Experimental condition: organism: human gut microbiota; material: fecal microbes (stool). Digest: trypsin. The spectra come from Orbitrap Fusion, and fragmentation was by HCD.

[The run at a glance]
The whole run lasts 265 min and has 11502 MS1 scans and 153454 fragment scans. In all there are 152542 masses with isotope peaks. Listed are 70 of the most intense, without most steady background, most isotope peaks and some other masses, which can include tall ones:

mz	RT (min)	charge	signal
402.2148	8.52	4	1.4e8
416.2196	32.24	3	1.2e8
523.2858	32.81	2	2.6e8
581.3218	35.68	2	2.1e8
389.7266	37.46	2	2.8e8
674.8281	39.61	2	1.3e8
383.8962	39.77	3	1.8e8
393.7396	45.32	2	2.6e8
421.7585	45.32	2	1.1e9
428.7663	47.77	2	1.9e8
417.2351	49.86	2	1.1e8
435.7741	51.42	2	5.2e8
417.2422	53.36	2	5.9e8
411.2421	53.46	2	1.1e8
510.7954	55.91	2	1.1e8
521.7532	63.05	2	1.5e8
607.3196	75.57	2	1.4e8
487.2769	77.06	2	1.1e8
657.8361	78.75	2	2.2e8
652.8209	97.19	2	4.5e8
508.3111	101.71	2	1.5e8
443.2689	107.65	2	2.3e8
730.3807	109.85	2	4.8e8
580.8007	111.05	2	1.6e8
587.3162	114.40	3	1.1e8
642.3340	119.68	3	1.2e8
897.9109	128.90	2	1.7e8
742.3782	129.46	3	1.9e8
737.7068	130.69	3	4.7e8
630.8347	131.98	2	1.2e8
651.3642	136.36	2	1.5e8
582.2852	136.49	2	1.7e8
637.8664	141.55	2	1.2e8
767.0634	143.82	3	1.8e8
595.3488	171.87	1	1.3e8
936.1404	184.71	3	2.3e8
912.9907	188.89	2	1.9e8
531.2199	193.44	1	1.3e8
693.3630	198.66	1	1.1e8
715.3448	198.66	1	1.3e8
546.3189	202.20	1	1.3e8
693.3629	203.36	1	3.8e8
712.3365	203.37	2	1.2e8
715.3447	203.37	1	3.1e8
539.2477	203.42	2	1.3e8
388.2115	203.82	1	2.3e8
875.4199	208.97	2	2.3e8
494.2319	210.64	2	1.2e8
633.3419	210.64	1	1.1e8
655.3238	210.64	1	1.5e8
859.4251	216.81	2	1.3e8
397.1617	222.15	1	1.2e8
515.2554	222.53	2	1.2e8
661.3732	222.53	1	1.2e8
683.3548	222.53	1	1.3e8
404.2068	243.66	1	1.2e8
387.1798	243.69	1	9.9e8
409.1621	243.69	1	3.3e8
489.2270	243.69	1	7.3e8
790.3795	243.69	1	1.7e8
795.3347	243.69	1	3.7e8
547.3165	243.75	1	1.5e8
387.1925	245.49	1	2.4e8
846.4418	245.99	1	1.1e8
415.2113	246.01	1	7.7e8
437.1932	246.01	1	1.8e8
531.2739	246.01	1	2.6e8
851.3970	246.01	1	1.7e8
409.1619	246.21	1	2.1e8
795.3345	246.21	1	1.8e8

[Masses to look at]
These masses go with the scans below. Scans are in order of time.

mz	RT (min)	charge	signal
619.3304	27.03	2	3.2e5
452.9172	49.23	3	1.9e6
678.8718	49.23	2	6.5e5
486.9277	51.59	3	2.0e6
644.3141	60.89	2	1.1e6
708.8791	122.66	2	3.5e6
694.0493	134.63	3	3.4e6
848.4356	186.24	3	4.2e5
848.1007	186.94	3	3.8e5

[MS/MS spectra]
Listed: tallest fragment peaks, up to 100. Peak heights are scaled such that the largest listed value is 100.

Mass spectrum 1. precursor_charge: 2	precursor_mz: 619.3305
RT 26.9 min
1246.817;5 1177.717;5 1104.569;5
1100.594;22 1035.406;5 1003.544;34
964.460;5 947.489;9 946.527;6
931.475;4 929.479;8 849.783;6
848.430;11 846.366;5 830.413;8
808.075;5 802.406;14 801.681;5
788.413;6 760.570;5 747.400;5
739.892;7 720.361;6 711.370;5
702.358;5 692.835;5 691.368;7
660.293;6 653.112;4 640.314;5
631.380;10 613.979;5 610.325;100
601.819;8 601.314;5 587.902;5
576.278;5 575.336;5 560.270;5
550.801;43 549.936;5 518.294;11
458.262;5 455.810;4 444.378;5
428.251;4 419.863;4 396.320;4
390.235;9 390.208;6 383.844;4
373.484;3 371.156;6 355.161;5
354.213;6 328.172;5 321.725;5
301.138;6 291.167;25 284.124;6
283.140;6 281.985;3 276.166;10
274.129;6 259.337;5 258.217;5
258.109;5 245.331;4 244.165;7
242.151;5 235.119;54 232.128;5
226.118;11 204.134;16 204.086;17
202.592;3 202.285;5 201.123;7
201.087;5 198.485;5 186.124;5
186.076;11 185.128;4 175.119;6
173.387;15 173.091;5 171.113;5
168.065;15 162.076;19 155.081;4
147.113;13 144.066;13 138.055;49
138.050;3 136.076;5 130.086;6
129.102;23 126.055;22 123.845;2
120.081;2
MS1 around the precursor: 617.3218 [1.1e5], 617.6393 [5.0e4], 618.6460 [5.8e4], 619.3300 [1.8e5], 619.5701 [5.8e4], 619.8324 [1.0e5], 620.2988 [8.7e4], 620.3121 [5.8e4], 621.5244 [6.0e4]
Possible sequences: {"HPGESVIQVSGK": 0.99}
Fragment matches: 129.102 = y1-H2O+, 130.086 = y1-NH3+, 147.113 = y1+, 155.081 = int(PG), 186.124 = y2-H2O+, 204.134 = y2+, 235.119 = b2+, 242.151 = int(IQ), 274.129 = b3-H2O+, 284.124 = int(PGE), 291.167 = y3+, 371.156 = int(PGES), 390.235 = y4+, 428.251 = int(SVIQ), 518.294 = y5+, 550.801 = y11++, 610.325 = parent-H2O++, 631.380 = y6+, 702.358 = b7-H2O+, 720.361 = b7+, 830.413 = b8-H2O+, 848.430 = b8+, 929.479 = b9-H2O+, 946.527 = y9+, 947.489 = b9+, 1003.544 = y10+, 1100.594 = y11+

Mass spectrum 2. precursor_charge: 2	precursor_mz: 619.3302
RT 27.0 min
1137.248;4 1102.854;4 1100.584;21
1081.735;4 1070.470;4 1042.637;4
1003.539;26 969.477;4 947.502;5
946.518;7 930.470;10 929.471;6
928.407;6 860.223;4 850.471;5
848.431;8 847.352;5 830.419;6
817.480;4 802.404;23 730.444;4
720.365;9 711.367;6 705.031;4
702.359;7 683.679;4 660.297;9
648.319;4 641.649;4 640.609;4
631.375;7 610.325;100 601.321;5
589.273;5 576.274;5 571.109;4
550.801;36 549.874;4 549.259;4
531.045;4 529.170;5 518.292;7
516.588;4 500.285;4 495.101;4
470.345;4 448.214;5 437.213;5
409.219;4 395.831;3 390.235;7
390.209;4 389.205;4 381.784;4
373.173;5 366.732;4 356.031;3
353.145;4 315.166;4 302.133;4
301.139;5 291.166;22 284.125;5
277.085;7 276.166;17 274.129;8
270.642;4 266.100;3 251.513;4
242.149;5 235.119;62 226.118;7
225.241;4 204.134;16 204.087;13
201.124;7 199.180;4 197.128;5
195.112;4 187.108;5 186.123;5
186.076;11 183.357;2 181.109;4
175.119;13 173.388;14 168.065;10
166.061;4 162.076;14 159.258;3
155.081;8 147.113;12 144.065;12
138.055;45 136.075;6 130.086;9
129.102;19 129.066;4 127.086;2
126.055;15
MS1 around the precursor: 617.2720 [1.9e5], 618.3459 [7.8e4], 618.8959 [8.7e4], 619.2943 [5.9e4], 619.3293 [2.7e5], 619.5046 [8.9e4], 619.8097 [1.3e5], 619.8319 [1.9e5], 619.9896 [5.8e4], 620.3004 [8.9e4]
Same precursor as scan 1 and at about the same time. Shared peaks include scan 1's y3+, y4+, y5+, y6+, y9+, y10+, y11+ and y11++.
Possible sequences: {"HPGESVIQVSGK": 0.99}
Fragment matches: 127.086 = int(PG-CO), 129.102 = y1-H2O+, 130.086 = y1-NH3+, 147.113 = y1+, 155.081 = int(PG), 186.123 = y2-H2O+, 187.108 = y2-NH3+, 204.134 = y2+, 235.119 = b2+, 242.149 = int(IQ), 274.129 = b3-H2O+, 284.125 = int(PGE), 291.166 = y3+, 315.166 = int(QVS), 373.173 = int(GESV), 390.235 = y4+, 500.285 = y5-H2O+, 518.292 = y5+, 550.801 = y11++, 589.273 = b6-H2O+, 610.325 = parent-H2O++, 631.375 = y6+, 702.359 = b7-H2O+, 720.365 = b7+, 730.444 = y7+, 817.480 = y8+, 830.419 = b8-H2O+, 848.431 = b8+, 930.470 = b9-NH3+, 946.518 = y9+, 1003.539 = y10+, 1100.584 = y11+

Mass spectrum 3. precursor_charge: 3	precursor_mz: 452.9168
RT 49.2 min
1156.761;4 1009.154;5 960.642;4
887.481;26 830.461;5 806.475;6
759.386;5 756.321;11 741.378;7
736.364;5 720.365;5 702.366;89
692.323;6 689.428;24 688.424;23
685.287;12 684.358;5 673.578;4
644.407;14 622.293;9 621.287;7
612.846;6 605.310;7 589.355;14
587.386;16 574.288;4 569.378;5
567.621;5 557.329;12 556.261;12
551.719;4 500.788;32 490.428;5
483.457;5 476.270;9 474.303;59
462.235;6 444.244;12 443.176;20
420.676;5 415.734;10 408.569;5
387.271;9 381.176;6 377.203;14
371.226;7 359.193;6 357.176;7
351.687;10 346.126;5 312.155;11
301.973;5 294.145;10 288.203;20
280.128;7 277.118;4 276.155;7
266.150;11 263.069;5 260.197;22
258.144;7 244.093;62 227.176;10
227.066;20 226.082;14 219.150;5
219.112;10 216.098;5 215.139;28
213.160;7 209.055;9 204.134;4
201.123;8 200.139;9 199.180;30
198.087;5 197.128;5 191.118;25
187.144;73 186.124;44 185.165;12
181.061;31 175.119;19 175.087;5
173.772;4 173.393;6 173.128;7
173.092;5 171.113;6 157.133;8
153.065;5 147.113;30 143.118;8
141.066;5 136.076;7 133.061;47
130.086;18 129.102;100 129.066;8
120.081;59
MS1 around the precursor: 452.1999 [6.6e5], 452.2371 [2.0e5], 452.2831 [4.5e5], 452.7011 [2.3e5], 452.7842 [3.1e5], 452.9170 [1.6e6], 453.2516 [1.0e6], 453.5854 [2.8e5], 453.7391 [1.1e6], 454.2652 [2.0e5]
Possible sequences: {"DQILGKPSEEIK": 0.99}
Fragment matches: 129.102 = y1-H2O+, 130.086 = y1-NH3+, 147.113 = y1+, 216.098 = a2+, 226.082 = b2-H2O+, 227.066 = b2-NH3+, 244.093 = b2+, 260.197 = y2+, 346.126 = int(SEE), 351.687 = y6++, 357.176 = b3+, 371.226 = y3-H2O+, 415.734 = y7++, 443.176 = int(PSEE), 444.244 = y8++, 500.788 = y9++, 556.261 = int(PSEEI), 557.329 = y10++, 605.310 = y5+, 612.846 = y11-NH3++, 684.358 = y6-H2O+, 702.366 = y6+, 830.461 = y7+, 887.481 = y8+

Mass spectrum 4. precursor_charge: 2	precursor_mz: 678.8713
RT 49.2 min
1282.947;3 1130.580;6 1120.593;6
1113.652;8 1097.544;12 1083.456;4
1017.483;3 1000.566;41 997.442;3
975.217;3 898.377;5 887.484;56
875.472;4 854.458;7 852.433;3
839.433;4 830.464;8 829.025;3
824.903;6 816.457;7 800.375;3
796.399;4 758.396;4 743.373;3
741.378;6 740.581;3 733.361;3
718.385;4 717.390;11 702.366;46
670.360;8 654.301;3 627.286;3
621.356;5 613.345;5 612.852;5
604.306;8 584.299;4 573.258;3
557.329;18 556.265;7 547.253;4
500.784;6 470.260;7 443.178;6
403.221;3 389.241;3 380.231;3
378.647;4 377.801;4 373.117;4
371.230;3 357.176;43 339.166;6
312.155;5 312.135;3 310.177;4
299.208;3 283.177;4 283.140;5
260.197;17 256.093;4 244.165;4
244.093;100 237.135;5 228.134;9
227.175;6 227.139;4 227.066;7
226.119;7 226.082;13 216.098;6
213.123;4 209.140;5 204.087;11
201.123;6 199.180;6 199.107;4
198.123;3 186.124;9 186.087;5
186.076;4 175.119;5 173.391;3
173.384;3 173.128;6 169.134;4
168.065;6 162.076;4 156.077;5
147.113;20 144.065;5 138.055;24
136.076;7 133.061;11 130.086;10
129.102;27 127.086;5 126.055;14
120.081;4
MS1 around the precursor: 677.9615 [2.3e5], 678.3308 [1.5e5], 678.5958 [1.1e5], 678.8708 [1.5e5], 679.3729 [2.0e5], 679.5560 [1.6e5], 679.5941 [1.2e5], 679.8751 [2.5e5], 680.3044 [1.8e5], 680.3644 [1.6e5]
Same neutral mass as scan 3, at another charge and at about the same time. Shared peaks include that scan's b3+, y1+, y2+, y6+, y7+, y8+, y9++ and y10++.
Possible sequences: {"DQILGKPSEEIK": 0.99}
Fragment matches: 129.102 = y1-H2O+, 130.086 = y1-NH3+, 147.113 = y1+, 186.124 = int(GK), 199.180 = int(IL-CO), 216.098 = a2+, 226.082 = b2-H2O+, 227.066 = b2-NH3+, 227.175 = int(IL), 244.093 = b2+, 260.197 = y2+, 283.177 = int(GKP), 299.208 = int(LGK), 339.166 = b3-H2O+, 357.176 = b3+, 371.230 = y3-H2O+, 389.241 = y3+, 443.178 = int(PSEE), 470.260 = b4+, 500.784 = y9++, 556.265 = int(PSEEI), 557.329 = y10++, 621.356 = y11++, 670.360 = parent-NH3++, 702.366 = y6+, 830.464 = y7+, 887.484 = y8+, 1000.566 = y9+, 1097.544 = b10+, 1113.652 = y10+

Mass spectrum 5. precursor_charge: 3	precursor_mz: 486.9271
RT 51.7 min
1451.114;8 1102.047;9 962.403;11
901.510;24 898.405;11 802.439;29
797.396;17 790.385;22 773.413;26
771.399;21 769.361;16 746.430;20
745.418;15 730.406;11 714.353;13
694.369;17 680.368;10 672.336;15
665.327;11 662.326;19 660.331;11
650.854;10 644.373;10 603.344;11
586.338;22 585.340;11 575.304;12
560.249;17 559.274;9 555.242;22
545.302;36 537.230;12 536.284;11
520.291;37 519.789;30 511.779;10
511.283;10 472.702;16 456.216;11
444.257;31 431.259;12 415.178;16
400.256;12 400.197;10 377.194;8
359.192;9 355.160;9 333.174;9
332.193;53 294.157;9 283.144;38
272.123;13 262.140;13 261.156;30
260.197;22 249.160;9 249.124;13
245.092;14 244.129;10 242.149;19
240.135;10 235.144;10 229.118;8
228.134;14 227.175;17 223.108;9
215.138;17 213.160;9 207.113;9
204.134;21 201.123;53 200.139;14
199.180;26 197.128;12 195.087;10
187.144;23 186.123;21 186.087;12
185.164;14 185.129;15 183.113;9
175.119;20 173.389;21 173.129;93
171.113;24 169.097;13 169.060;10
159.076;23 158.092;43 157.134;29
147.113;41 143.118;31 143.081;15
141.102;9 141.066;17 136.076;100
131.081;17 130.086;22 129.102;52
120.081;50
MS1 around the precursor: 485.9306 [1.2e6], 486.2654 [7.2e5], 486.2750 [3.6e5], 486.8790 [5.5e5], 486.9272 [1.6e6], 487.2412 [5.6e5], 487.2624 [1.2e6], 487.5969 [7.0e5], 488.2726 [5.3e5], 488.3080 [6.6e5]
Possible sequences: {"ASYVHGVTVNVAGGK": 0.99}
Fragment matches: 129.102 = y1-H2O+, 130.086 = y1-NH3+, 131.081 = y3++, 136.076 = immonium Y, 141.066 = b2-H2O+, 147.113 = y1+, 159.076 = b2+, 186.087 = int(AGG), 186.123 = y2-H2O+, 204.134 = y2+, 228.134 = int(VAG), 244.129 = y3-NH3+, 261.156 = y3+, 294.157 = int(VHG), 332.193 = y4+, 400.197 = int(YVH), 431.259 = y5+, 519.789 = y11++, 520.291 = y11++ isotope, 545.302 = y6+, 644.373 = y7+, 650.854 = y13++, 694.369 = y14++, 714.353 = b7+, 745.418 = y8+, 797.396 = b8-H2O+, 901.510 = y10+

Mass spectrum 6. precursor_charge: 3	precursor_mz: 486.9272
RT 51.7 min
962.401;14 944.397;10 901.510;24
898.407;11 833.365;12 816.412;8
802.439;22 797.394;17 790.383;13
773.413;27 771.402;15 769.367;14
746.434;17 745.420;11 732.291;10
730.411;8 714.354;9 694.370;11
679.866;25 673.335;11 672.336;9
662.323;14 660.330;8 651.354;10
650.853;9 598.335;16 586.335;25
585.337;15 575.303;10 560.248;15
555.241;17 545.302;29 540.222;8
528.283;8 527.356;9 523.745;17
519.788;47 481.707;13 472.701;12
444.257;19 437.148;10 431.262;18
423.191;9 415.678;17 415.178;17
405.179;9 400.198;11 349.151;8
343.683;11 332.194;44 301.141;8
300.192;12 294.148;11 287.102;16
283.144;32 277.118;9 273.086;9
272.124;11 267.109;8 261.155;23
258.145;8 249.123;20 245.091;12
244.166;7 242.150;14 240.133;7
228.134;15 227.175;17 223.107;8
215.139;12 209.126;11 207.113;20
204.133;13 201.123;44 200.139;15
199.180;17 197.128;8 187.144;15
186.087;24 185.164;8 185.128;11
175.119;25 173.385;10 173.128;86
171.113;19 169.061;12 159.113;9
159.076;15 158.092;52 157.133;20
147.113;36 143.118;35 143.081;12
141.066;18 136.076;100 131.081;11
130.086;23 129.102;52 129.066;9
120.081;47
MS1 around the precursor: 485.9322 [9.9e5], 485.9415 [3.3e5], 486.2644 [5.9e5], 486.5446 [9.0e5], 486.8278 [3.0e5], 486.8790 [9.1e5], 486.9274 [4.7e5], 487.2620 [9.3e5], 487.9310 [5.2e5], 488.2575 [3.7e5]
The same precursor as scan 5 and at about the same time. Shared peaks include scan 5's y4+, y5+, y6+, y8+, y10+, y11++, y13++ and y14++.
Possible sequences: {"ASYVHGVTVNVAGGK": 0.99}
Fragment matches: 129.102 = y1-H2O+, 130.086 = y1-NH3+, 131.081 = y3++, 136.076 = immonium Y, 141.066 = b2-H2O+, 147.113 = y1+, 159.076 = b2+, 204.133 = y2+, 228.134 = int(VAG), 240.133 = int(GVT-H2O), 258.145 = int(GVT), 261.155 = y3+, 294.148 = a3+, 300.192 = int(VTV), 332.194 = y4+, 400.198 = int(YVH), 431.262 = y5+, 519.788 = y11++, 528.283 = y6-NH3+, 545.302 = y6+, 650.853 = y13++, 651.354 = y13++ isotope, 694.370 = y14++, 714.354 = b7+, 745.420 = y8+, 797.394 = b8-H2O+, 901.510 = y10+
Probable co-eluting peptide: NAYFEC(cam)IHEM(ox)K [z=3] - 186.087 = b2+, 349.151 = b3+, 423.191 = y3+, 560.248 = y4+, 673.335 = y5+, 833.365 = y6+, 962.401 = y7+

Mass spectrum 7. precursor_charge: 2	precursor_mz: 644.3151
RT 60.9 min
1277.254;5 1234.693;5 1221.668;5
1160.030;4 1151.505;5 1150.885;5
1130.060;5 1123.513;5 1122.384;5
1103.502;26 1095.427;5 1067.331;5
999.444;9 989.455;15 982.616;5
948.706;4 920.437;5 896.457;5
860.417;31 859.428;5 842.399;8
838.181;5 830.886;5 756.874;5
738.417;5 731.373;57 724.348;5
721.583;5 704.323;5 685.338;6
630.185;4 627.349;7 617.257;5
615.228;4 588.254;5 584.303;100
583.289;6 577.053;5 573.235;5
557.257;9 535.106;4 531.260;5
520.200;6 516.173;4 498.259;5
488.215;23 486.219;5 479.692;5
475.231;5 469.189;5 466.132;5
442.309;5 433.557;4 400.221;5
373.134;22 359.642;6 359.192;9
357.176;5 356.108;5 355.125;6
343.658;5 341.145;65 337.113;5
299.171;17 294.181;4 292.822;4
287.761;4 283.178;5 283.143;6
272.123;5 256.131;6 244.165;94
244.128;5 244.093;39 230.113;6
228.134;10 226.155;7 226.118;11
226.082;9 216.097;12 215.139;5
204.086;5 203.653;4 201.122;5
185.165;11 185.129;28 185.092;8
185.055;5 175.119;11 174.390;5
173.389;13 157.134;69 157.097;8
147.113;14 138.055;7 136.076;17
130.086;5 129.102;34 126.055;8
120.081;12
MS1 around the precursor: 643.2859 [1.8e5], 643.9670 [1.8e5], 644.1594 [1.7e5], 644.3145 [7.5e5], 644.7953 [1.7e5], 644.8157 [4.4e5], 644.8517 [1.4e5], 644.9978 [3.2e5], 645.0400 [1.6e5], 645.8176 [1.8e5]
Possible sequences: {"ALNEEFPQDPK": 0.99}
Fragment matches: 120.081 = immonium F, 129.102 = y1-H2O+, 130.086 = y1-NH3+, 147.113 = y1+, 157.134 = a2+, 185.129 = b2+, 216.097 = int(NE-CO), 226.082 = int(NE-H2O), 226.118 = int(PQ), 226.155 = y2-H2O+, 228.134 = int(LN), 244.093 = int(NE), 244.165 = y2+, 299.171 = b3+, 341.145 = int(PQD), 355.125 = int(NEE-H2O), 357.176 = int(LNE), 359.192 = y3+, 373.134 = int(NEE), 486.219 = int(LNEE), 488.215 = int(FPQD), 520.200 = int(NEEF), 557.257 = b5+, 584.303 = y5+, 704.323 = b6+, 731.373 = y6+, 842.399 = y7-H2O+, 860.417 = y7+, 989.455 = y8+, 1103.502 = y9+, 1123.513 = b10-H2O+

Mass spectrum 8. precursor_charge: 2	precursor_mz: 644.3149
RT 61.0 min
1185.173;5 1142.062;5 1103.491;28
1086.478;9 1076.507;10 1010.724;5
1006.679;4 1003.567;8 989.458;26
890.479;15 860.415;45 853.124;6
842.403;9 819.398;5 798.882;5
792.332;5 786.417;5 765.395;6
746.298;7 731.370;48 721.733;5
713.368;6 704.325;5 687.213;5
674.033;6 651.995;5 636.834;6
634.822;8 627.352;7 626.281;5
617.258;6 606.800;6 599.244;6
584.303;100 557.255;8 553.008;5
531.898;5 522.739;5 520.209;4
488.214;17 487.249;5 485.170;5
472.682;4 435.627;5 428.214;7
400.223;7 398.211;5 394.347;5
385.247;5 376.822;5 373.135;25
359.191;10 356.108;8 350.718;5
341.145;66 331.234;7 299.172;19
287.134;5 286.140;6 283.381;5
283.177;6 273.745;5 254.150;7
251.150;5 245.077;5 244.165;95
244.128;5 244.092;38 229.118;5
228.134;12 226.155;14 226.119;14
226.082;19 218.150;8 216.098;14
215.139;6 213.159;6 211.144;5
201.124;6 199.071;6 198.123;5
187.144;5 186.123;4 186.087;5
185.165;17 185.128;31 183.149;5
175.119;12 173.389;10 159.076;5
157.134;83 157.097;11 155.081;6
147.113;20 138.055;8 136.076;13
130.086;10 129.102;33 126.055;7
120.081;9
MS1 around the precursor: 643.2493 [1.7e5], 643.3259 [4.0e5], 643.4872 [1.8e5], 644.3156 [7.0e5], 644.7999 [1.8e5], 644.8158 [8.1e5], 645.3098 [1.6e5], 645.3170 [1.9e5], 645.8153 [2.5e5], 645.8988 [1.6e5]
Same precursor as scan 7 and at about the same time. Shared peaks include that scan's y1+, y2+, y3+, y5+, y6+, y7+, y8+ and y9+.
Possible sequences: {"ALNEEFPQDPK": 0.99}
Fragment matches: 120.081 = immonium F, 129.102 = y1-H2O+, 130.086 = y1-NH3+, 147.113 = y1+, 157.134 = a2+, 185.128 = b2+, 198.123 = int(PQ-CO), 216.098 = int(NE-CO), 226.082 = int(NE-H2O), 226.119 = int(PQ), 226.155 = y2-H2O+, 228.134 = int(LN), 244.092 = int(NE), 244.165 = y2+, 299.172 = b3+, 341.145 = int(PQD), 359.191 = y3+, 373.135 = int(NEE), 428.214 = b4+, 487.249 = y4+, 488.214 = int(FPQD), 557.255 = b5+, 584.303 = y5+, 704.325 = b6+, 713.368 = y6-H2O+, 731.370 = y6+, 842.403 = y7-H2O+, 860.415 = y7+, 989.458 = y8+, 1086.478 = y9-NH3+, 1103.491 = y9+

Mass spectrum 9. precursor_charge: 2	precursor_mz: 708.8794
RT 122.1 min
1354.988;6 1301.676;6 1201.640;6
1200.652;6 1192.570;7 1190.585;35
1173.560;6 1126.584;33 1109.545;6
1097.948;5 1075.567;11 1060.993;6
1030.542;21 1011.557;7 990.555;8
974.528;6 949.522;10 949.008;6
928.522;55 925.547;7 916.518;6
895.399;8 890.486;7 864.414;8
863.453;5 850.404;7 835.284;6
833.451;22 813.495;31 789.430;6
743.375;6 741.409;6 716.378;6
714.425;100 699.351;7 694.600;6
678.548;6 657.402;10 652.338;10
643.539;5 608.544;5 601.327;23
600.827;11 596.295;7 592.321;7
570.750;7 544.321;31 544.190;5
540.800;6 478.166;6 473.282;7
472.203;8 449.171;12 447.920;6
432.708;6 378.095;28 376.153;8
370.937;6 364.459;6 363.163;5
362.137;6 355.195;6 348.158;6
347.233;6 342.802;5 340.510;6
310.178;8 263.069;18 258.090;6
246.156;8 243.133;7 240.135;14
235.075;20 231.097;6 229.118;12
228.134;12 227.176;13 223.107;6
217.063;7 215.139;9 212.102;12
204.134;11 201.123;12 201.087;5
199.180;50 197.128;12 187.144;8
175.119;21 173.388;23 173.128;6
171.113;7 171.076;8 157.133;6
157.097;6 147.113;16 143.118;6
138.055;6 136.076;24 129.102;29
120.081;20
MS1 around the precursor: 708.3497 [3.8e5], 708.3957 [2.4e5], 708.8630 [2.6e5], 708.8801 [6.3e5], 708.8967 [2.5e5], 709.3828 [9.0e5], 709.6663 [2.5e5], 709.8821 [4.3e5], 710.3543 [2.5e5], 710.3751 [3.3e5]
Possible sequences: {"LLDM(ox)DVGLANIAR": 0.99}
Fragment matches: 175.119 = y1+, 199.180 = a2+, 227.176 = b2+, 246.156 = y2+, 362.137 = int(M(ox)DV), 376.153 = int(LDM(ox)), 378.095 = int(DM(ox)D), 473.282 = y4+, 544.321 = y5+, 652.338 = y12++, 657.402 = y6+, 714.425 = y7+, 813.495 = y8+, 928.522 = y9+, 1011.557 = y10-CH4SO+, 1075.567 = y10+, 1126.584 = y11-CH4SO+, 1173.560 = y11-NH3+, 1190.585 = y11+

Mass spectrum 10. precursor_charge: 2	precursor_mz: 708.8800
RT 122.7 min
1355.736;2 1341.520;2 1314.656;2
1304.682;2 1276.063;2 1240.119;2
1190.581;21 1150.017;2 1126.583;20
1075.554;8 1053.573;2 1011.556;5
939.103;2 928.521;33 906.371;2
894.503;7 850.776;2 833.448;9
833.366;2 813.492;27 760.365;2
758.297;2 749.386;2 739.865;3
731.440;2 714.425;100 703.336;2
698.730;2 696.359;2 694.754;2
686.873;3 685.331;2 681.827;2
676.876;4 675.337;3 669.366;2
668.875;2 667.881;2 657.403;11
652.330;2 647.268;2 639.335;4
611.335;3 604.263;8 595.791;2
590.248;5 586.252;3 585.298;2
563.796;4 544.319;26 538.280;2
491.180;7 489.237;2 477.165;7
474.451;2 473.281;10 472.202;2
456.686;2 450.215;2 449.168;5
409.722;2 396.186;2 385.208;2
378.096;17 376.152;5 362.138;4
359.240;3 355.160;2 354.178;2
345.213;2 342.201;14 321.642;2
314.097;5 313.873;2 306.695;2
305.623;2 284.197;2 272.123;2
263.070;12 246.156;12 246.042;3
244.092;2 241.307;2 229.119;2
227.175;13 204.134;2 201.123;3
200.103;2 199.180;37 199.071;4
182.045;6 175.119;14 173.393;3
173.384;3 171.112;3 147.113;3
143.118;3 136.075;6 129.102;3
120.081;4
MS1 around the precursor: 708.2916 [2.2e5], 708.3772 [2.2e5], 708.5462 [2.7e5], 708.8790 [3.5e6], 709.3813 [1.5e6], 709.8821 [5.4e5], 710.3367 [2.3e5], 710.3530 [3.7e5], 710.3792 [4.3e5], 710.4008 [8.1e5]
Same precursor as scan 9. The peaks in common include scan 9's y5+, y6+, y7+, y8+, y9+, y10+, y11+ and y12++.
Possible sequences: {"LLDM(ox)DVGLANIAR": 0.99}
Fragment matches: 143.118 = int(GL-CO), 171.112 = int(GL), 175.119 = y1+, 199.180 = a2+, 201.123 = int(LD-CO), 227.175 = b2+, 229.119 = int(LD), 246.156 = y2+, 263.070 = int(DM(ox)), 272.123 = int(DVG), 342.201 = b3+, 359.240 = y3+, 362.138 = int(M(ox)DV), 376.152 = int(LDM(ox)), 378.096 = int(DM(ox)D), 385.208 = int(DVGL), 473.281 = y4+, 477.165 = int(DM(ox)DV), 489.237 = b4+, 491.180 = int(LDM(ox)D), 538.280 = y10++, 544.319 = y5+, 563.796 = y11-CH4SO++, 586.252 = b5-H2O+, 595.791 = y11++, 604.263 = b5+, 639.335 = b6-CH4SO+, 652.330 = y12++, 657.403 = y6+, 675.337 = a6+, 676.876 = parent-CH4SO++, 696.359 = b7-CH4SO+, 703.336 = b6+, 714.425 = y7+, 813.492 = y8+, 928.521 = y9+, 1011.556 = y10-CH4SO+, 1075.554 = y10+, 1126.583 = y11-CH4SO+, 1190.581 = y11+

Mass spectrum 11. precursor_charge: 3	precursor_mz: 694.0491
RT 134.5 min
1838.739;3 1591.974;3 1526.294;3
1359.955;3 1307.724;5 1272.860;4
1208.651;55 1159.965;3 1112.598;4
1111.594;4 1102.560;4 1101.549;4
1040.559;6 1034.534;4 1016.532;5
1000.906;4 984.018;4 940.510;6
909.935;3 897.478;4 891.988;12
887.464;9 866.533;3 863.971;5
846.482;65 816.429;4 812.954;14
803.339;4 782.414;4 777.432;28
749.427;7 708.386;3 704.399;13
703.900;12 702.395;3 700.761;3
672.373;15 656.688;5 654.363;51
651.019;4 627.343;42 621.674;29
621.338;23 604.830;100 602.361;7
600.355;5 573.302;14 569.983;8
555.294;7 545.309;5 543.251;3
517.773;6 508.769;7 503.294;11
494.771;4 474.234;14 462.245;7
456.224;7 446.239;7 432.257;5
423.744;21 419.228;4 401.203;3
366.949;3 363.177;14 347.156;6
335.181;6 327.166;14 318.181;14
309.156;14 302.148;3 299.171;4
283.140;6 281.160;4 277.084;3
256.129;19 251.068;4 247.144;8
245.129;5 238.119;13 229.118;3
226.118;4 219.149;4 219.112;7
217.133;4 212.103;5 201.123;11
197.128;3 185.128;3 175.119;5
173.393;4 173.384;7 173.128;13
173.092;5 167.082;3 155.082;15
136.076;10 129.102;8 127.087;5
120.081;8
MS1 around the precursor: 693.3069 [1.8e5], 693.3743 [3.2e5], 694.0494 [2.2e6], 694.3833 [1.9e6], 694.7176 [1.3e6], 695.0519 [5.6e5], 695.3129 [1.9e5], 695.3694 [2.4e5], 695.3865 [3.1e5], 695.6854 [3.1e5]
Possible sequences: {"LSPGTAFVVPAGHPFVAVASR": 0.99}
Fragment matches: 120.081 = immonium F, 127.087 = int(PG-CO), 155.082 = int(PG), 173.092 = int(TA), 173.128 = a2+, 175.119 = y1+, 197.128 = int(VP), 201.123 = b2+, 217.133 = int(PF-CO), 219.112 = int(AF), 219.149 = int(FV-CO), 226.118 = int(PAG), 238.119 = int(PGT-H2O), 245.129 = int(PF), 247.144 = int(FV), 256.129 = int(PGT), 318.181 = int(AFV), 327.166 = int(PGTA), 363.177 = int(PAGH), 419.228 = int(TAFV), 423.744 = y8++, 432.257 = y4+, 474.234 = int(PGTAF), 503.294 = y5+, 573.302 = int(PGTAFV), 602.361 = y6+, 604.830 = y12++, 627.343 = y19+++, 654.363 = y13++, 703.900 = y14++, 704.399 = y14++ isotope, 749.427 = y7+, 777.432 = y15++, 812.954 = y16++, 846.482 = y8+, 891.988 = y18++, 940.510 = y19++, 984.018 = y20++, 1111.594 = y11+, 1112.598 = y11+ isotope, 1208.651 = y12+, 1307.724 = y13+

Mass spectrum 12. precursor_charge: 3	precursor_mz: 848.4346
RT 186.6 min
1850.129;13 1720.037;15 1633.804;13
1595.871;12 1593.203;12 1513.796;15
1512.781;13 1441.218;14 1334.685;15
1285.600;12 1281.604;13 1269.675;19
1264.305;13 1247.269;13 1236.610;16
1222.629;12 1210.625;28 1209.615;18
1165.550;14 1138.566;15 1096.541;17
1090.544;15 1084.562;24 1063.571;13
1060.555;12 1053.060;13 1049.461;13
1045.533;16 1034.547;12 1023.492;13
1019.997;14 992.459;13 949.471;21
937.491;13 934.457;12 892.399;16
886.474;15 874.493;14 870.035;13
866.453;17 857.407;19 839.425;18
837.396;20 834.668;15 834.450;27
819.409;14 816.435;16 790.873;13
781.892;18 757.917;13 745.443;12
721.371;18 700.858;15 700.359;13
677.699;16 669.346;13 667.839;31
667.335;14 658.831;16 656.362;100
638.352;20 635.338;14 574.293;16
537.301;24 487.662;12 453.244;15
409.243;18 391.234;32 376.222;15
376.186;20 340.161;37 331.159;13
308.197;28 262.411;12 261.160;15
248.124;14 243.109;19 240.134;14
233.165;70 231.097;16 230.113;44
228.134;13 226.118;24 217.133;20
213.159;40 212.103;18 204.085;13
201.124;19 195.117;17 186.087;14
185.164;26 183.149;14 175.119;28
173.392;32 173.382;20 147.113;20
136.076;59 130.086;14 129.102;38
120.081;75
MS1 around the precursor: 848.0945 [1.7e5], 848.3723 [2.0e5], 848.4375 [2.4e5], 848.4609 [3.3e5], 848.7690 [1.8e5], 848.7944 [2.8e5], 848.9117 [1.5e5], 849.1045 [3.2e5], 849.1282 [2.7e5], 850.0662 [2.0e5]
Possible sequences: {"FLDPPLHEFLPNTM(ox)EEITALAK picked at isotope +1": 0.90}
Fragment matches: 120.081 = immonium F, 129.102 = y1-H2O+, 130.086 = y1-NH3+, 147.113 = y1+, 201.124 = y2-NH3+, 233.165 = a2+, 261.160 = b2+, 376.186 = b3+, 635.338 = y12-CH4SO++, 658.831 = y12-NH3++, 667.335 = y12++, 667.839 = y12++ isotope, 745.443 = y7+, 874.493 = y8+, 949.471 = b8+, 1096.541 = b9+, 1209.615 = b10+, 1210.625 = b10+ isotope, 1236.610 = y11+

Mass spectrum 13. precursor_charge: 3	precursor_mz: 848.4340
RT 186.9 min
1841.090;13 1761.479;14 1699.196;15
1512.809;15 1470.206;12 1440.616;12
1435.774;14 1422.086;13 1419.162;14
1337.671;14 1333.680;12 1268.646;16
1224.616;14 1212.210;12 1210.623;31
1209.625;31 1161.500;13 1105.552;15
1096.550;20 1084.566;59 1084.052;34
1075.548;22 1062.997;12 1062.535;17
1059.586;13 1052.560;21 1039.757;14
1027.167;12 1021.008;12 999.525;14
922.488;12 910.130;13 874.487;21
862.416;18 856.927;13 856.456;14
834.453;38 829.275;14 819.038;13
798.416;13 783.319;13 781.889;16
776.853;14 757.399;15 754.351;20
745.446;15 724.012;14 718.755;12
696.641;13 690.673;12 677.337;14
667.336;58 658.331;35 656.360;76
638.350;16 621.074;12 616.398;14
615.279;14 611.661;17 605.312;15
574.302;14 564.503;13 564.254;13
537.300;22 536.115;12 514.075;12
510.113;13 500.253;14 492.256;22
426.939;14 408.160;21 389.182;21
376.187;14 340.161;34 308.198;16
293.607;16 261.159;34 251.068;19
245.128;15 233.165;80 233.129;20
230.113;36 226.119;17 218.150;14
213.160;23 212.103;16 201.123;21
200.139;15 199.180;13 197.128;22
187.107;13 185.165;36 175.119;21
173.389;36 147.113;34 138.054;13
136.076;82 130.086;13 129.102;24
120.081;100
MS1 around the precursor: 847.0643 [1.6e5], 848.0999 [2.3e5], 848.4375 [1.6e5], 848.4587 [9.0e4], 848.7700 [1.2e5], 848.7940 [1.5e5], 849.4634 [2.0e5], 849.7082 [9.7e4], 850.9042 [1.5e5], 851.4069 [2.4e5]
Possible sequences: {"FLDPPLHEFLPNTM(ox)EEITALAK picked at isotope +1": 0.90}
Fragment matches: 120.081 = immonium F, 129.102 = y1-H2O+, 130.086 = y1-NH3+, 147.113 = y1+, 200.139 = y2-H2O+, 201.123 = y2-NH3+, 218.150 = y2+, 233.165 = a2+, 261.159 = b2+, 308.198 = int(PPL), 376.187 = b3+, 574.302 = int(PPLHE), 605.312 = b10++, 616.398 = y6+, 658.331 = y12-H2O++, 667.336 = y12++, 745.446 = y7+, 874.487 = y8+, 1075.548 = y19-NH3++, 1084.052 = y19++, 1096.550 = b9+, 1105.552 = y10-NH3+, 1209.625 = b10+, 1210.623 = b10+ isotope, 1333.680 = y12+

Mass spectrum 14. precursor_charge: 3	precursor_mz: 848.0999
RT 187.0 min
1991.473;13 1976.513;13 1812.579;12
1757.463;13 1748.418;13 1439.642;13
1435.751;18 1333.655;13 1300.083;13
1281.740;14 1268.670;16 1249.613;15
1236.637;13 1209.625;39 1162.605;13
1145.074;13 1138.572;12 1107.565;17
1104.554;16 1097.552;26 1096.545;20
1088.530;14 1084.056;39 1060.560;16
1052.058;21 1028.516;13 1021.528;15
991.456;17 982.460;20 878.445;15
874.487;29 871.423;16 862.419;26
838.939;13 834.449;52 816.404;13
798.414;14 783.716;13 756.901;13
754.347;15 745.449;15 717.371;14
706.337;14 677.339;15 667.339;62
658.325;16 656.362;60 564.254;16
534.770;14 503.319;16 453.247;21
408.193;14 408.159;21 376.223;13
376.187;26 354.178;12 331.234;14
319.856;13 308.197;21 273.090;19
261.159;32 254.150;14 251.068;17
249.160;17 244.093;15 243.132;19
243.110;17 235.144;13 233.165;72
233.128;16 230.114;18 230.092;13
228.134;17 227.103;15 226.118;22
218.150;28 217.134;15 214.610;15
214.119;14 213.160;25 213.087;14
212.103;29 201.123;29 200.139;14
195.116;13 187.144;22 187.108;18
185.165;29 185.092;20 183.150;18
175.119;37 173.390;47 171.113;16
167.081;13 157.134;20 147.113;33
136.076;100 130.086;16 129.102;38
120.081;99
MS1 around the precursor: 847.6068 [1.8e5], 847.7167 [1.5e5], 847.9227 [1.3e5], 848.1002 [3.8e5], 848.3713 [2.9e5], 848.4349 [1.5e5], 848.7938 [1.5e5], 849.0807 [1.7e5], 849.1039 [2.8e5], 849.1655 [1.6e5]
Possible sequences: {"FLDPPLHEFLPNTM(ox)EEITALAK": 0.99}
Fragment matches: 120.081 = immonium F, 129.102 = y1-H2O+, 130.086 = y1-NH3+, 147.113 = y1+, 200.139 = y2-H2O+, 201.123 = y2-NH3+, 218.150 = y2+, 233.165 = a2+, 261.159 = b2+, 308.197 = int(PPL), 331.234 = y3+, 376.187 = b3+, 503.319 = y5+, 658.325 = y12-H2O++, 667.339 = y12++, 745.449 = y7+, 874.487 = y8+, 1021.528 = y9+, 1052.058 = y19-CH4SO++, 1084.056 = y19++, 1096.545 = b9+, 1097.552 = b9+ isotope, 1104.554 = y10-H2O+, 1209.625 = b10+, 1333.655 = y12+

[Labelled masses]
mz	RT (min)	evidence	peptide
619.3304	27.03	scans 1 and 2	HPGESVIQVSGK
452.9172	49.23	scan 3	DQILGKPSEEIK
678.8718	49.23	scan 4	DQILGKPSEEIK
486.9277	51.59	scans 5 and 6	ASYVHGVTVNVAGGK
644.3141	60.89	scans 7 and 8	ALNEEFPQDPK
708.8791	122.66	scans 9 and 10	LLDM(ox)DVGLANIAR
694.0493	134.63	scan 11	LSPGTAFVVPAGHPFVAVASR
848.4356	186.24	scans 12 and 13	FLDPPLHEFLPNTM(ox)EEITALAK picked at isotope +1
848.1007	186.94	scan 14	FLDPPLHEFLPNTM(ox)EEITALAK